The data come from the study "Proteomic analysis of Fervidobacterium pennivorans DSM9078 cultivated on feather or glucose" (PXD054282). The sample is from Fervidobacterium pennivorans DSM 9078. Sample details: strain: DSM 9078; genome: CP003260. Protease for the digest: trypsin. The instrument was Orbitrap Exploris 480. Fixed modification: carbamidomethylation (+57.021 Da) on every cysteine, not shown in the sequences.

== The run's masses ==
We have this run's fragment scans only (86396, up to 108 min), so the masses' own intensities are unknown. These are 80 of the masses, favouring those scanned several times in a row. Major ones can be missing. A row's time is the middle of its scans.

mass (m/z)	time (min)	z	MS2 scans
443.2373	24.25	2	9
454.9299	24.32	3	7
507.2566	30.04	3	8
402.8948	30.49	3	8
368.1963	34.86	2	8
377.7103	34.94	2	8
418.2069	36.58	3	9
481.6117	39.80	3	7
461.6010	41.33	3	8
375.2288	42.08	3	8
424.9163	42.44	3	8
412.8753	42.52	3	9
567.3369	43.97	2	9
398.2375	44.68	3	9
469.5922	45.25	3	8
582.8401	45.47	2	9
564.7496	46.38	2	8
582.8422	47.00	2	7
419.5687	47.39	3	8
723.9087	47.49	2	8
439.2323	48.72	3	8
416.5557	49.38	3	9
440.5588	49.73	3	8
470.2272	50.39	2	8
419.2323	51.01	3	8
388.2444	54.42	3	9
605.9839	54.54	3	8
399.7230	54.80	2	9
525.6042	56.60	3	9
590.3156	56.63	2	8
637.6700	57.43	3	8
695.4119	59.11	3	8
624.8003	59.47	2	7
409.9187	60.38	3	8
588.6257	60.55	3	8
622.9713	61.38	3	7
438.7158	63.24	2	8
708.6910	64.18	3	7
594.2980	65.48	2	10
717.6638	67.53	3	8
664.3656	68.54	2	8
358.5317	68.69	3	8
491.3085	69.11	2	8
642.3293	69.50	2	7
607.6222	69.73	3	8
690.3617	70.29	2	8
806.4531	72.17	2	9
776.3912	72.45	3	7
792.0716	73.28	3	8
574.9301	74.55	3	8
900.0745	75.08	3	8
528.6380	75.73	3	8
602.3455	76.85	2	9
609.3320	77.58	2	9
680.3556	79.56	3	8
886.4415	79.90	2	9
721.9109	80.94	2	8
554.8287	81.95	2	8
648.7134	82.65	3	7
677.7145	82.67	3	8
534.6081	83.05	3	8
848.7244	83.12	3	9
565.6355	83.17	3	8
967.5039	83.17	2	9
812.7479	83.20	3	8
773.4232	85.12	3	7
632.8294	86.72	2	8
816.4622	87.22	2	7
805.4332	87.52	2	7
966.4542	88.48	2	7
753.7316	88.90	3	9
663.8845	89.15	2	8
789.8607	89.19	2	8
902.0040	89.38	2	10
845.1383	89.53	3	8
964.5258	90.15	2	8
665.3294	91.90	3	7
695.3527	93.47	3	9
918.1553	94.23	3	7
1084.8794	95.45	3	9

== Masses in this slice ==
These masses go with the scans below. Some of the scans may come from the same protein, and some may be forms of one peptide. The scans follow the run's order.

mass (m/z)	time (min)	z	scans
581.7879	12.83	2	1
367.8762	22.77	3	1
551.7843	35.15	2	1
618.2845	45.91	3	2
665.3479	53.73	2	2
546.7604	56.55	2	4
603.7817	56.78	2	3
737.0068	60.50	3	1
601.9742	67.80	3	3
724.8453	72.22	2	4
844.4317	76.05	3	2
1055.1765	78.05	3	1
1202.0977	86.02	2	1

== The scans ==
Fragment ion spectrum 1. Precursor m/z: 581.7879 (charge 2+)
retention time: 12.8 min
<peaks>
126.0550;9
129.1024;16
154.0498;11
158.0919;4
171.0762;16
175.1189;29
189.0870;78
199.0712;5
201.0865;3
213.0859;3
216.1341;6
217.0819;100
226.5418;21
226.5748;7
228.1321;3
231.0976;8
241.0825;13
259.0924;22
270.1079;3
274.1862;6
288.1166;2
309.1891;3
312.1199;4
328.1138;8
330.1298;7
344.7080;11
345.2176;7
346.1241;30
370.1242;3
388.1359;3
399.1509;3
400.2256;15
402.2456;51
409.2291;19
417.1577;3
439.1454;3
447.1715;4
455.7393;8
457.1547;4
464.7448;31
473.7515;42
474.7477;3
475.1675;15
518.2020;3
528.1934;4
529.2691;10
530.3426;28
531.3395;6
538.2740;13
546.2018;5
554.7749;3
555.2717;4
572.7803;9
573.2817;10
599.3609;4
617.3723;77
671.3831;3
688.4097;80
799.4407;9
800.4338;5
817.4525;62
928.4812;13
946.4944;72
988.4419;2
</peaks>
Top hit: SEEEASKGAVR [99%]
From: Phosphotransacetylase (Ferpe_2063, H9UF16)
Fragment ions: 158.09 [y1-NH3] | 175.12 [y1] | 189.09 [a2] | 199.07 [b2-H2O] | 201.09 [int EA] | 216.13 [int SK] | 217.08 [b2] | 228.13 [int GAV] | 231.10 [int EE-CO] | 241.08 [int EE-H2O] | 259.09 [int EE] | 270.11 [int EAS-H2O] | 274.19 [y2] | 288.12 [int EAS] | 309.19 [y6++] | 312.12 [int EEA-H2O] | 328.11 [b3-H2O] | 330.13 [int EEA] | 344.71 [y7++] | 346.12 [b3] | 370.12 [int EEE-H2O] | 388.14 [int EEE] | 400.23 [y8-H2O++] | 402.25 [y4] | 409.23 [y8++] | 417.16 [int EEAS] | 447.17 [a4] | 457.15 [b4-H2O] | 464.74 [y9-H2O++] | 473.75 [y9++] | 475.17 [b4] | 528.19 [b5-H2O] | 529.27 [y10-H2O++] | 530.34 [y5] | 538.27 [y10++] | 546.20 [b5] | 572.78 [p-H2O++] | 573.28 [p-H2O++ isotope] | 599.36 [y6-H2O] | 617.37 [y6] | 671.38 [y7-NH3] | 688.41 [y7] | 799.44 [y8-H2O] | 817.45 [y8] | 928.48 [y9-H2O] | 946.49 [y9]

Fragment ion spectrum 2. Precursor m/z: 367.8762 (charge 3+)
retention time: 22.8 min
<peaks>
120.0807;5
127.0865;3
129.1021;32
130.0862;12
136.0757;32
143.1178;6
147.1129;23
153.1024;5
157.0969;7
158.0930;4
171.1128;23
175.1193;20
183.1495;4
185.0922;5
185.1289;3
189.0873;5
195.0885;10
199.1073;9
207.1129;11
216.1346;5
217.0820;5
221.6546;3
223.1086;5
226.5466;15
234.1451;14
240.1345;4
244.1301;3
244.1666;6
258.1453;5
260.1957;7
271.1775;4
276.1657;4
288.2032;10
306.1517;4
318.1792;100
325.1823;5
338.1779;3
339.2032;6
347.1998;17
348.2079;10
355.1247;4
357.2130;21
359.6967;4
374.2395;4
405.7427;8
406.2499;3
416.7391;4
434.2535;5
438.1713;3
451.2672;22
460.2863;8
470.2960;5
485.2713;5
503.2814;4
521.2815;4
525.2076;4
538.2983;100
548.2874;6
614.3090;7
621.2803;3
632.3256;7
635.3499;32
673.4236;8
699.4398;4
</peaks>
Top hit: KEVIEENLK [90%]
From: Phosphotransacetylase (Ferpe_2063, H9UF16)
Fragment ions: 129.10 [y1-H2O] | 130.09 [y1-NH3] | 147.11 [y1] | 240.13 [b2-H2O] | 258.15 [b2] | 260.20 [y2] | 339.20 [b3-H2O] | 357.21 [b3] | 374.24 [y3] | 470.30 [b4] | 485.27 [y4-H2O] | 503.28 [y4] | 614.31 [y5-H2O] | 632.33 [y5]

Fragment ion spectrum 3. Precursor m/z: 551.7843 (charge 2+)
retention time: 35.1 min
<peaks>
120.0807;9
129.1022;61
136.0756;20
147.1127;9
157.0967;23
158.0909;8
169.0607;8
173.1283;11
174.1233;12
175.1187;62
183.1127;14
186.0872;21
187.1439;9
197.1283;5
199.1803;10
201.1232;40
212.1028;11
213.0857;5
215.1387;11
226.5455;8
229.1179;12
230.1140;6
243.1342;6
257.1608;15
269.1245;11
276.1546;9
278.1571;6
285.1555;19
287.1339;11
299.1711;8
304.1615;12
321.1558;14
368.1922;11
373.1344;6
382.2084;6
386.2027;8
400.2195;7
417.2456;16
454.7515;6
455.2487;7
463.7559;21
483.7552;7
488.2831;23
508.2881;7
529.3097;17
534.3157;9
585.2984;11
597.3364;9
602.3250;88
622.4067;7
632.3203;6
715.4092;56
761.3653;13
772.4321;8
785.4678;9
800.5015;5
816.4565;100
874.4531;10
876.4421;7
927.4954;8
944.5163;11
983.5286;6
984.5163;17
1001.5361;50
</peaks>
Top hit: EVIEENLKE [60%]
From: Phosphotransacetylase (Ferpe_2063, H9UF16), if the peptide is right
Fragment ions: 201.12 [a2] | 229.12 [b2] | 276.15 [y2] | 632.32 [y5] | 761.37 [y6] | 874.45 [y7]

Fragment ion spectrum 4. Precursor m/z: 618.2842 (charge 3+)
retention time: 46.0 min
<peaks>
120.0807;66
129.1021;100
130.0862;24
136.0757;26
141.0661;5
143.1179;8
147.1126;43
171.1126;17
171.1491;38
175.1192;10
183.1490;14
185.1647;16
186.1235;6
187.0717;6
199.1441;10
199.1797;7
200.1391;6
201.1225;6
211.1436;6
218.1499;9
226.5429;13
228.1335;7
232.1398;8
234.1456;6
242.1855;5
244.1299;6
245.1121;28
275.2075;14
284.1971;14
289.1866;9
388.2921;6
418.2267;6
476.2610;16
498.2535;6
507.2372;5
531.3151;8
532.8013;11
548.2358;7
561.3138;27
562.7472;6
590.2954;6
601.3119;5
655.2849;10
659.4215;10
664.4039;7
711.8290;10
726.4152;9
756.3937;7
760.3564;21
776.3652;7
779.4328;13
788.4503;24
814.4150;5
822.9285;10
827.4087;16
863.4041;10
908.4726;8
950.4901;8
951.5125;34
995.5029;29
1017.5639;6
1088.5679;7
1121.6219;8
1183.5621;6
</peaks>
Top hit: ADFPIVDCRSEEEASK [90%]
From: Phosphotransacetylase (Ferpe_2063, H9UF16)
Fragment ions: 120.08 [immonium F] | 129.10 [y1-H2O] | 130.09 [y1-NH3] | 147.11 [y1] | 187.07 [b2] | 234.15 [y2] | 507.24 [y13+++] | 548.24 [y9++] | 655.28 [y11++] | 711.83 [y12++] | 760.36 [y13++]

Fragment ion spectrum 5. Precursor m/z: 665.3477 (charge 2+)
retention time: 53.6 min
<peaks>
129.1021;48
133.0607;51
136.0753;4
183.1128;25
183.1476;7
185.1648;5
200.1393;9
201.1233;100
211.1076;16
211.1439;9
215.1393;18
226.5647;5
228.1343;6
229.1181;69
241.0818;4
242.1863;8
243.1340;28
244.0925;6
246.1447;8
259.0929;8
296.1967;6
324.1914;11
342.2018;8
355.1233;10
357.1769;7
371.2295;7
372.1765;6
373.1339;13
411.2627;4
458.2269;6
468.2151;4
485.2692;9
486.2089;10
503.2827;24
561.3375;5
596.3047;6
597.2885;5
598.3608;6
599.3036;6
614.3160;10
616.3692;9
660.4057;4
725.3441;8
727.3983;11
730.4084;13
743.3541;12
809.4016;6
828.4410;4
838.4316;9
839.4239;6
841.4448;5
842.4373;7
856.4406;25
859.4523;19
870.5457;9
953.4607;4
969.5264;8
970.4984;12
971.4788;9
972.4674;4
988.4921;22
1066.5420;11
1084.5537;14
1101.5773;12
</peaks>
Top hit: EVIEENLKELN [99%]
From: Phosphotransacetylase (Ferpe_2063, H9UF16)
Fragment ions: 133.06 [y1] | 201.12 [a2] | 211.11 [b2-H2O] | 215.14 [int IE-CO] | 228.13 [y2-H2O] | 229.12 [b2] | 241.08 [int EE-H2O] | 242.19 [int LK] | 243.13 [int IE] | 244.09 [int EN] | 246.14 [y2] | 259.09 [int EE] | 324.19 [b3-H2O] | 342.20 [b3] | 355.12 [int EEN-H2O] | 357.18 [y3-H2O] | 371.23 [int LKE] | 372.18 [int IEE] | 373.13 [int EEN] | 485.27 [y4-H2O] | 503.28 [y4] | 598.36 [y5-H2O] | 616.37 [y5] | 730.41 [y6] | 809.40 [b7-H2O] | 841.44 [y7-H2O] | 859.45 [y7] | 988.49 [y8] | 1066.54 [b9-H2O] | 1084.55 [b9] | 1101.58 [y9]

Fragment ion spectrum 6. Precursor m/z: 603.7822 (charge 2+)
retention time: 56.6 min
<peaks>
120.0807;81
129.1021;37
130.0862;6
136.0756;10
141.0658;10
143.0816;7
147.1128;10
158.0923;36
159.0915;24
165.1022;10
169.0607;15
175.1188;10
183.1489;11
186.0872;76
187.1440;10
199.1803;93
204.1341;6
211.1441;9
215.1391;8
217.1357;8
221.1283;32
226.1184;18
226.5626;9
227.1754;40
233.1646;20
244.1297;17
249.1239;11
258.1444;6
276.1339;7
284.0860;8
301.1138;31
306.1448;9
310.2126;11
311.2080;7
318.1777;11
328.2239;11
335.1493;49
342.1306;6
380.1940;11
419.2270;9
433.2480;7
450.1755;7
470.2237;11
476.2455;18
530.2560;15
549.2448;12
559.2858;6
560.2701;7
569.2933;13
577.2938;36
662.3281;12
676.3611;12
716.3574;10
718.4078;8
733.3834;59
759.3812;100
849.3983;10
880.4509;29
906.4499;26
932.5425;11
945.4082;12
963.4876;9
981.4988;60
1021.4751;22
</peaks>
Top hit: NADFPIVDCR [99%]
From: Phosphotransacetylase (Ferpe_2063, H9UF16)
Fragment ions: 120.08 [immonium F] | 158.09 [a2] | 169.06 [b2-NH3] | 175.12 [y1] | 186.09 [b2] | 284.09 [b3-NH3] | 301.11 [b3] | 310.21 [int PIV] | 335.15 [y2] | 380.19 [y6++] | 450.18 [y3] | 549.24 [y4] | 662.33 [y5] | 759.38 [y6] | 906.45 [y7] | 1021.48 [y8]

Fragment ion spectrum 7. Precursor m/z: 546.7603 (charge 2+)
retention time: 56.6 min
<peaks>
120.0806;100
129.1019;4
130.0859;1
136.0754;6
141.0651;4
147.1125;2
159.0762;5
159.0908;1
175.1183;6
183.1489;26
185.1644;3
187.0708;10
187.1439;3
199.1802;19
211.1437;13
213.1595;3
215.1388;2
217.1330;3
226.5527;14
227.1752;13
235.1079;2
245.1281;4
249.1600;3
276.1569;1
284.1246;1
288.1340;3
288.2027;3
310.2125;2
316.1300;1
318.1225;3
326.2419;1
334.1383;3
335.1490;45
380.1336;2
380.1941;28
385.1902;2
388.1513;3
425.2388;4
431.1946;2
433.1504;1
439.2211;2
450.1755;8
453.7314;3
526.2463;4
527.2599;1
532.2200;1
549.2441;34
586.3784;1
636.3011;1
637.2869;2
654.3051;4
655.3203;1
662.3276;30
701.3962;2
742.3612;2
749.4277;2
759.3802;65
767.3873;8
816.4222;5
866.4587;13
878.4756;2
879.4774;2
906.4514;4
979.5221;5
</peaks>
Relative to scan 6, the neutral mass is about 114.04 Da lighter. Recurring here: that scan's y1, y2, y3, y4, y5, y6, y6++ and y7. Shifted by that mass: scan 6's b3 to 187.07 (b2 here).
Top hit: ADFPIVDCR [99%]
From: Phosphotransacetylase (Ferpe_2063, H9UF16)
Fragment ions: 120.08 [immonium F] | 159.08 [a2] | 175.12 [y1] | 183.15 [int PI-CO] | 185.16 [int IV-CO] | 187.07 [b2] | 211.14 [int PI] | 213.16 [int IV] | 217.13 [int FP-CO] | 245.13 [int FP] | 310.21 [int PIV] | 316.13 [b3-H2O] | 318.12 [y2-NH3] | 334.14 [b3] | 335.15 [y2] | 380.19 [y6++] | 425.24 [int PIVD] | 431.19 [b4] | 433.15 [y3-NH3] | 450.18 [y3] | 453.73 [y7++] | 532.22 [y4-NH3] | 549.24 [y4] | 662.33 [y5] | 742.36 [y6-NH3] | 759.38 [y6] | 906.45 [y7]

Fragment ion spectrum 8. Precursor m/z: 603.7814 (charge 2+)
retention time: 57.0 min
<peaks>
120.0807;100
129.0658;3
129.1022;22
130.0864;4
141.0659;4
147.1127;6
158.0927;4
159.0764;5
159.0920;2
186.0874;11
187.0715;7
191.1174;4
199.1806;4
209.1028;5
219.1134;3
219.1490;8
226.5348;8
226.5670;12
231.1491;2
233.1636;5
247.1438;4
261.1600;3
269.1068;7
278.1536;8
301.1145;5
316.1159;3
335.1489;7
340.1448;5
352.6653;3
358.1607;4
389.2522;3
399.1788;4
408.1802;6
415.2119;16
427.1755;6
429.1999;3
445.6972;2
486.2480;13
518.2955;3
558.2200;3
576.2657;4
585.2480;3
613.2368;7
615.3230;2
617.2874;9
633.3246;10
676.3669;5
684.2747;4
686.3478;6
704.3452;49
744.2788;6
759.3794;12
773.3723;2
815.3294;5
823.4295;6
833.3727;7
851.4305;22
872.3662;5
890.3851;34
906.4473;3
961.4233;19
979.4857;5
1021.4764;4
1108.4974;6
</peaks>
Top hit: NADFPIVDCR [45%]
From: Phosphotransacetylase (Ferpe_2063, H9UF16), if the peptide is right
Fragment ions: 120.08 [immonium F] | 158.09 [a2] | 186.09 [b2] | 301.11 [b3] | 335.15 [y2] | 759.38 [y6] | 906.45 [y7] | 1021.48 [y8]

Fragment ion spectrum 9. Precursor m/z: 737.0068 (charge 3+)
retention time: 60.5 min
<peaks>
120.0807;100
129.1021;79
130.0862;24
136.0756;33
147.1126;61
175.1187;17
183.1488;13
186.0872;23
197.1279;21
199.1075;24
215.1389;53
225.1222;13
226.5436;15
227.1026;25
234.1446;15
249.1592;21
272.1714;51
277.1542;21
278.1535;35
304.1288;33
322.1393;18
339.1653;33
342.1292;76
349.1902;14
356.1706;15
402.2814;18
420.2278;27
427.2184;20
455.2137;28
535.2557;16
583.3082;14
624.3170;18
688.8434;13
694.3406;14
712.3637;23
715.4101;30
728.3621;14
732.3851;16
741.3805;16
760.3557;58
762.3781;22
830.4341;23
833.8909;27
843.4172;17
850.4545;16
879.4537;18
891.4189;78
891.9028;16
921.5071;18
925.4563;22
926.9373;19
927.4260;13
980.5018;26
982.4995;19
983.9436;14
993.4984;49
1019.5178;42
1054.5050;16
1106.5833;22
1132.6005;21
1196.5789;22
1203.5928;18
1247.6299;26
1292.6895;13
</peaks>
Against scan 4, the neutral mass is about 356.17 Da heavier. The peaks in common include that scan's y1, y2 and y13++.
Top hit: ELNADFPIVDCRSEEEASK [90%]
From: Phosphotransacetylase (Ferpe_2063, H9UF16)
Fragment ions: 120.08 [immonium F] | 129.10 [y1-H2O] | 130.09 [y1-NH3] | 147.11 [y1] | 215.14 [a2] | 225.12 [b2-H2O] | 234.14 [y2] | 339.17 [b3-H2O] | 760.36 [y13++] | 833.89 [y14++] | 983.94 [y17++]

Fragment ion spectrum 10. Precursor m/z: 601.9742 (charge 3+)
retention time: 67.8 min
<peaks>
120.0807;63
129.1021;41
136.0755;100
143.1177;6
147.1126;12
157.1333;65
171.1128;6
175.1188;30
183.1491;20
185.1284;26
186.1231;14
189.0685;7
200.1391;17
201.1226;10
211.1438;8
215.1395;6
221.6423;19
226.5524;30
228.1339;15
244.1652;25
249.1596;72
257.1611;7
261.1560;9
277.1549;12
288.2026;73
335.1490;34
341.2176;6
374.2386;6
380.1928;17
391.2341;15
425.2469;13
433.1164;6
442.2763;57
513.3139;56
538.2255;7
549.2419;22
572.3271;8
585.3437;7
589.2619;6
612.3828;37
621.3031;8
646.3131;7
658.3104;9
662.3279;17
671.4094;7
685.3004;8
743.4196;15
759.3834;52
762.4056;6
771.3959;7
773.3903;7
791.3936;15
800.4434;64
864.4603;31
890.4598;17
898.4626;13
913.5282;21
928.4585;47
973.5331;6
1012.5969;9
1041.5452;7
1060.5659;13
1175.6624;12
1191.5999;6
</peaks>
Relative to scan 6, the neutral mass is about 597.35 Da heavier. Recurring here: that scan's y1, y2, y4, y5, y6 and y6++. Moved by the same mass: that scan's b3 to 898.46 (b8 here).
Top hit: NLKELNADFPIVDCR [99%]
From: Phosphotransacetylase (Ferpe_2063, H9UF16)
Fragment ions: 120.08 [immonium F] | 175.12 [y1] | 200.14 [a2] | 228.13 [b2] | 335.15 [y2] | 380.19 [y6++] | 549.24 [y4] | 662.33 [y5] | 759.38 [y6] | 898.46 [b8]

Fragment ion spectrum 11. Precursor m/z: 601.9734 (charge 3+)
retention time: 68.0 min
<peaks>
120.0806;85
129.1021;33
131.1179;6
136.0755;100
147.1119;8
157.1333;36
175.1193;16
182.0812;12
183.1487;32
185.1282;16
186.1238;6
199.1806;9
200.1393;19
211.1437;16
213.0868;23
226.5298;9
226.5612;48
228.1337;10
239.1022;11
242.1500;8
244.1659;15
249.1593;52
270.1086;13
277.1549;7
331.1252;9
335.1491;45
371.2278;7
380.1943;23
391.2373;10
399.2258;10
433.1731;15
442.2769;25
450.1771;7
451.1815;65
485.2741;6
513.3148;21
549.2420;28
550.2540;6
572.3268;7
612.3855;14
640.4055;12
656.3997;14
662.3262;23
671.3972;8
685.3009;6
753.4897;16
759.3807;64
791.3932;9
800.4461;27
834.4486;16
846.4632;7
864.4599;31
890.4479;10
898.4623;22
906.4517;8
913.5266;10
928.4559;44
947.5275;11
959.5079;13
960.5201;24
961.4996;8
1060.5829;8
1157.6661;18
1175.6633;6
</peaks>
Same precursor as scan 10 and at about the same time. Recurring here: scan 10's b2, b8, y1, y2, y4, y5, y6 and y6++.
Top hit: NLKELNADFPIVDCR [99%]
From: Phosphotransacetylase (Ferpe_2063, H9UF16)
Fragment ions: 120.08 [immonium F] | 175.12 [y1] | 200.14 [a2] | 228.13 [b2] | 335.15 [y2] | 371.23 [int LKE] | 380.19 [y6++] | 450.18 [y3] | 485.27 [b4] | 549.24 [y4] | 662.33 [y5] | 759.38 [y6] | 898.46 [b8] | 906.45 [y7]

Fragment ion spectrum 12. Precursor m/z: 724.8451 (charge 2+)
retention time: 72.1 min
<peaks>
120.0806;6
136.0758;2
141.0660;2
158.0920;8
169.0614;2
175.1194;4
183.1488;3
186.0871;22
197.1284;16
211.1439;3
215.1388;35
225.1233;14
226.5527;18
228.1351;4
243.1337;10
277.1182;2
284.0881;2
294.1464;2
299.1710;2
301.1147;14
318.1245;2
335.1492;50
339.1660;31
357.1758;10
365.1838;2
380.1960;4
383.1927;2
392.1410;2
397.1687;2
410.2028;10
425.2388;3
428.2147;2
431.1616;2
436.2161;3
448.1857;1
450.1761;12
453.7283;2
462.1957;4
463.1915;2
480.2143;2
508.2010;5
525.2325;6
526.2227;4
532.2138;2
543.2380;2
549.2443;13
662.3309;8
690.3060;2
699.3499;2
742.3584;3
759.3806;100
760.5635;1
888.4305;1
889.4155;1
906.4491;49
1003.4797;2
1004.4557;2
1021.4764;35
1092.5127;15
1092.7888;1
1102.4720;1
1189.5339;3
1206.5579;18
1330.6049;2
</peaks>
Against scan 6, the neutral mass is about 242.13 Da heavier. Shared peaks include scan 6's y2, y3, y4, y5, y6, y6++, y7 and y8. Shifted by that mass: scan 6's b2 to 428.21 (b4 here), b3 to 543.24 (b5 here).
Top hit: ELNADFPIVDCR [99%]
From: Phosphotransacetylase (Ferpe_2063, H9UF16)
Fragment ions: 120.08 [immonium F] | 158.09 [y1-NH3] | 175.12 [y1] | 183.15 [int PI-CO] | 186.09 [int NA] | 211.14 [int PI] | 215.14 [a2] | 225.12 [b2-H2O] | 228.14 [int LN] | 243.13 [b2] | 299.17 [int LNA] | 301.11 [int NAD] | 318.12 [y2-NH3] | 335.15 [y2] | 339.17 [b3-H2O] | 357.18 [b3] | 380.20 [y6++] | 410.20 [b4-H2O] | 425.24 [int PIVD] | 428.21 [b4] | 448.19 [int NADF] | 450.18 [y3] | 453.73 [y7++] | 525.23 [b5-H2O] | 532.21 [y4-NH3] | 543.24 [b5] | 549.24 [y4] | 662.33 [y5] | 690.31 [b6] | 742.36 [y6-NH3] | 759.38 [y6] | 888.43 [y7-H2O] | 889.42 [y7-NH3] | 906.45 [y7] | 1004.46 [y8-NH3] | 1021.48 [y8] | 1092.51 [y9] | 1189.53 [y10-NH3] | 1206.56 [y10]

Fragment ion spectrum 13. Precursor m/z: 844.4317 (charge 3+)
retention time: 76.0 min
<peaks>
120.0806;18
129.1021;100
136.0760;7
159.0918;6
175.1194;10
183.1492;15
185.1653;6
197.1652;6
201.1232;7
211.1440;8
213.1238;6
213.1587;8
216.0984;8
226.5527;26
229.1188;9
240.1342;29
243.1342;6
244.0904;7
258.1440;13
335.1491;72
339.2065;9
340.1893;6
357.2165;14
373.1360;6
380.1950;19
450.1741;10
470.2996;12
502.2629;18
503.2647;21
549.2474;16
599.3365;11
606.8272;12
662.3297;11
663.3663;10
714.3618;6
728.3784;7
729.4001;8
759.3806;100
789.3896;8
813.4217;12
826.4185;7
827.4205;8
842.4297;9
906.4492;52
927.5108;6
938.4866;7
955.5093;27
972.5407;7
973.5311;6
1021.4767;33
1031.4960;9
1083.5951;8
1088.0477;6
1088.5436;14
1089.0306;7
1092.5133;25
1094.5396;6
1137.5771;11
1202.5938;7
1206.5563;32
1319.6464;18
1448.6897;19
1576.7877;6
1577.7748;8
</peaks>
Against scan 10, the neutral mass is about 727.37 Da heavier. Recurring here: scan 10's y1, y2, y4, y5, y6 and y6++. Moved by the same mass: that scan's b2 to 955.51 (b8 here).
Top hit: KEVIEENLKELNADFPIVDCR [99%]
From: Phosphotransacetylase (Ferpe_2063, H9UF16)
Fragment ions: 120.08 [immonium F] | 175.12 [y1] | 183.15 [int PI-CO] | 185.17 [int VI-CO] | 201.12 [int EV-CO] | 211.14 [int PI] | 213.16 [int VI] | 216.10 [int EN-CO] | 229.12 [int EV] | 240.13 [b2-H2O] | 243.13 [int IE] | 244.09 [int EN] | 258.14 [b2] | 335.15 [y2] | 339.21 [b3-H2O] | 340.19 [b3-NH3] | 357.22 [b3] | 373.14 [int EEN] | 380.20 [y6++] | 450.17 [y3] | 470.30 [b4] | 549.25 [y4] | 599.34 [b5] | 606.83 [b10++] | 662.33 [y5] | 663.37 [b11++] | 728.38 [b6] | 759.38 [y6] | 813.42 [b14++] | 842.43 [b7] | 906.45 [y7] | 927.51 [a8] | 938.49 [b8-NH3] | 955.51 [b8] | 1021.48 [y8] | 1031.50 [y17++] | 1083.60 [b9] | 1088.05 [y18++] | 1088.54 [y18++ isotope] | 1092.51 [y9] | 1137.58 [y19++] | 1206.56 [y10] | 1319.65 [y11] | 1448.69 [y12] | 1576.79 [y13]

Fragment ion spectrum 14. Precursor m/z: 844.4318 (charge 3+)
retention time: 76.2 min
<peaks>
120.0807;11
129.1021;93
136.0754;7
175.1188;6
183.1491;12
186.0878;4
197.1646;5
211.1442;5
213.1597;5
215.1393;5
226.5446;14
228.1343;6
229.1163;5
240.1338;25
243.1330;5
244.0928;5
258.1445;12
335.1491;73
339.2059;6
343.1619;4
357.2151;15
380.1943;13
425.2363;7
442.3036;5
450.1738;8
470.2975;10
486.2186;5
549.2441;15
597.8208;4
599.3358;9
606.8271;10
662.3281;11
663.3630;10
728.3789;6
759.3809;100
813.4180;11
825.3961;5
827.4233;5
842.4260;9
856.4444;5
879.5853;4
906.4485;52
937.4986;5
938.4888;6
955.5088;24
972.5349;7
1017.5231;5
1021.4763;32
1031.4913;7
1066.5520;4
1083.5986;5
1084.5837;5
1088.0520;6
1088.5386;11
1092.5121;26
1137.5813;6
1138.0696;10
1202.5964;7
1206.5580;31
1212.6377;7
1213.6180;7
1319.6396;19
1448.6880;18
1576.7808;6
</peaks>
The same precursor as scan 13 and at about the same time. The peaks in common include that scan's y9, y10, y11, y12, y13, y17++, y18++ and y19++.
Top hit: KEVIEENLKELNADFPIVDCR [99%]
From: Phosphotransacetylase (Ferpe_2063, H9UF16)
Fragment ions: 120.08 [immonium F] | 175.12 [y1] | 183.15 [int PI-CO] | 186.09 [int NA] | 211.14 [int PI] | 213.16 [int VI] | 215.14 [int IE-CO] | 228.13 [int NL] | 229.12 [int EV] | 240.13 [b2-H2O] | 243.13 [int IE] | 244.09 [int EN] | 258.14 [b2] | 335.15 [y2] | 339.21 [b3-H2O] | 357.22 [b3] | 380.19 [y6++] | 425.24 [int PIVD] | 442.30 [a4] | 450.17 [y3] | 470.30 [b4] | 486.22 [int IEEN] | 549.24 [y4] | 597.82 [b10-H2O++] | 599.34 [b5] | 606.83 [b10++] | 662.33 [y5] | 663.36 [b11++] | 728.38 [b6] | 759.38 [y6] | 813.42 [b14++] | 825.40 [b7-NH3] | 842.43 [b7] | 906.45 [y7] | 937.50 [b8-H2O] | 938.49 [b8-NH3] | 955.51 [b8] | 1021.48 [y8] | 1031.49 [y17++] | 1083.60 [b9] | 1088.05 [y18++] | 1092.51 [y9] | 1137.58 [y19++] | 1206.56 [y10] | 1212.64 [b10] | 1319.64 [y11] | 1448.69 [y12] | 1576.78 [y13]

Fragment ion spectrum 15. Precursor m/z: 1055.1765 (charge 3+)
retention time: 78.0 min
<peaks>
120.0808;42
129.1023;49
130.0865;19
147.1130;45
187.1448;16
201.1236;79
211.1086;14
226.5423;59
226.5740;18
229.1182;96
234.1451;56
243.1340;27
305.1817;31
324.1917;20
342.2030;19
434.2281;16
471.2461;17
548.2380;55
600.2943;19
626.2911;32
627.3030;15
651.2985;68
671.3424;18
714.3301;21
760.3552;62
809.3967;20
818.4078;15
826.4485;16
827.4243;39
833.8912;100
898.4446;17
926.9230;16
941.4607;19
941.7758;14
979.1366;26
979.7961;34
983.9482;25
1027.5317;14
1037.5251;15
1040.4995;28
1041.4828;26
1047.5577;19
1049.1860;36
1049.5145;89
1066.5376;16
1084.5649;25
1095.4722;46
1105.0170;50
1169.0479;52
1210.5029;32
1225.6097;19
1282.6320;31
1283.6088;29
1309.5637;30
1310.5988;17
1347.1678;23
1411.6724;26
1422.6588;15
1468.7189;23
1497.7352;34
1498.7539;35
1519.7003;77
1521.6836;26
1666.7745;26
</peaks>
Compared with scan 9, this peptide measures about 954.51 Da heavier. The peaks in common include that scan's y1, y2, y13++, y14++ and y17++.
Top hit: EVIEENLKELNADFPIVDCRSEEEASK [99%]
From: Phosphotransacetylase (Ferpe_2063, H9UF16)
Fragment ions: 120.08 [immonium F] | 129.10 [y1-H2O] | 130.09 [y1-NH3] | 147.11 [y1] | 201.12 [a2] | 211.11 [b2-H2O] | 229.12 [b2] | 234.15 [y2] | 243.13 [int IE] | 305.18 [y3] | 324.19 [b3-H2O] | 342.20 [b3] | 434.23 [y4] | 471.25 [b4] | 548.24 [y9++] | 600.29 [b5] | 714.33 [b6] | 760.36 [y13++] | 809.40 [b7-H2O] | 827.42 [b7] | 833.89 [y14++] | 926.92 [y16++] | 979.14 [y25+++] | 983.95 [y17++] | 1040.50 [y18++] | 1049.19 [p-H2O+++] | 1049.51 [p-NH3+++] | 1066.54 [b9-H2O] | 1084.56 [b9] | 1095.47 [y9] | 1105.02 [y19++] | 1169.05 [y20++] | 1210.50 [y10] | 1225.61 [y21++] | 1282.63 [y22++] | 1309.56 [y11] | 1411.67 [y24++] | 1422.66 [y12] | 1497.74 [b13] | 1519.70 [y13] | 1666.77 [y14]

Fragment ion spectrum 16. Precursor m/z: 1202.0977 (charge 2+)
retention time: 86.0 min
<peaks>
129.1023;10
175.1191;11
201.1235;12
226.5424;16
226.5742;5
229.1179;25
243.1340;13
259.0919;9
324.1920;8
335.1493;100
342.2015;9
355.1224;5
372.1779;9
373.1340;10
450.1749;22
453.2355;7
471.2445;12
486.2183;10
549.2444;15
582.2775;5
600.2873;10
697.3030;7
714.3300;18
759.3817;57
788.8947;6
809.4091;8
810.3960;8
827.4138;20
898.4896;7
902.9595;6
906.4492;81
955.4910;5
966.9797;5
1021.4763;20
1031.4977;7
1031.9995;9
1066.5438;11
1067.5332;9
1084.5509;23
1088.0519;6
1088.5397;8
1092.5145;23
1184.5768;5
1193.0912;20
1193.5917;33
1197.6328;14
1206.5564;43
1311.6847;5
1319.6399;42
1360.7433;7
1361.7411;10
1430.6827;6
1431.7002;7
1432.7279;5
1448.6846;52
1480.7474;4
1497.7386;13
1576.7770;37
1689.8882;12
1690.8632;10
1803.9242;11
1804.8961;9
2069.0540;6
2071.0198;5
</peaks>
Against scan 13, the neutral mass is about 128.09 Da lighter. Shared peaks include that scan's y7, y8, y9, y10, y11, y12, y13 and y17++. Shifted by that mass: that scan's b3 to 229.12 (b2 here), b4 to 342.20 (b3 here), b5 to 471.24 (b4 here), b6 to 600.29 (b5 here), b7 to 714.33 (b6 here).
Top hit: EVIEENLKELNADFPIVDCR [99%]
From: Phosphotransacetylase (Ferpe_2063, H9UF16)
Fragment ions: 175.12 [y1] | 201.12 [a2] | 229.12 [b2] | 243.13 [int IE] | 259.09 [int EE] | 324.19 [b3-H2O] | 335.15 [y2] | 342.20 [b3] | 355.12 [int EEN-H2O] | 372.18 [int IEE] | 373.13 [int EEN] | 450.17 [y3] | 453.24 [b4-H2O] | 471.24 [b4] | 486.22 [int IEEN] | 549.24 [y4] | 582.28 [b5-H2O] | 600.29 [b5] | 697.30 [b6-NH3] | 714.33 [b6] | 759.38 [y6] | 788.89 [y13++] | 809.41 [b7-H2O] | 827.41 [b7] | 906.45 [y7] | 966.98 [y16++] | 1021.48 [y8] | 1031.50 [y17++] | 1032.00 [y17++ isotope] | 1066.54 [b9-H2O] | 1067.53 [b9-NH3] | 1084.55 [b9] | 1092.51 [y9] | 1193.09 [p-H2O++] | 1193.59 [p-NH3++] | 1197.63 [b10] | 1206.56 [y10] | 1311.68 [b11] | 1319.64 [y11] | 1430.68 [y12-H2O] | 1448.68 [y12] | 1497.74 [b13] | 1576.78 [y13] | 2069.05 [b18]

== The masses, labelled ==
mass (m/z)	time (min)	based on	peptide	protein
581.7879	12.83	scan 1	SEEEASKGAVR	Phosphotransacetylase (H9UF16)
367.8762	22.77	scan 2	KEVIEENLK	Phosphotransacetylase (H9UF16)
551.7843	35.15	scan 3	EVIEENLKE (uncertain)	Phosphotransacetylase (H9UF16), if the peptide is right
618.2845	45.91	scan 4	ADFPIVDCRSEEEASK	Phosphotransacetylase (H9UF16)
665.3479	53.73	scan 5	EVIEENLKELN	Phosphotransacetylase (H9UF16)
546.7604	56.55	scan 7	ADFPIVDCR	Phosphotransacetylase (H9UF16)
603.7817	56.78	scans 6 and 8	NADFPIVDCR	Phosphotransacetylase (H9UF16)
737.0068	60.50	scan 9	ELNADFPIVDCRSEEEASK	Phosphotransacetylase (H9UF16)
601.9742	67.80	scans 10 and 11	NLKELNADFPIVDCR	Phosphotransacetylase (H9UF16)
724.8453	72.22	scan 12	ELNADFPIVDCR	Phosphotransacetylase (H9UF16)
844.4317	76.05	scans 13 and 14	KEVIEENLKELNADFPIVDCR	Phosphotransacetylase (H9UF16)
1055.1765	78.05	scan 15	EVIEENLKELNADFPIVDCRSEEEASK	Phosphotransacetylase (H9UF16)
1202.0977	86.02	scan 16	EVIEENLKELNADFPIVDCR	Phosphotransacetylase (H9UF16)

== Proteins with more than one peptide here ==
- Scans 1, 2, 4, 5, 6, 7, 9, 10, 11, 12, 13, 14, 15 and 16: 12 peptides of Phosphotransacetylase (Ferpe_2063, H9UF16). These scans cover residues 49-80 of its 293 residues. Scans 3 and 8 may belong here too.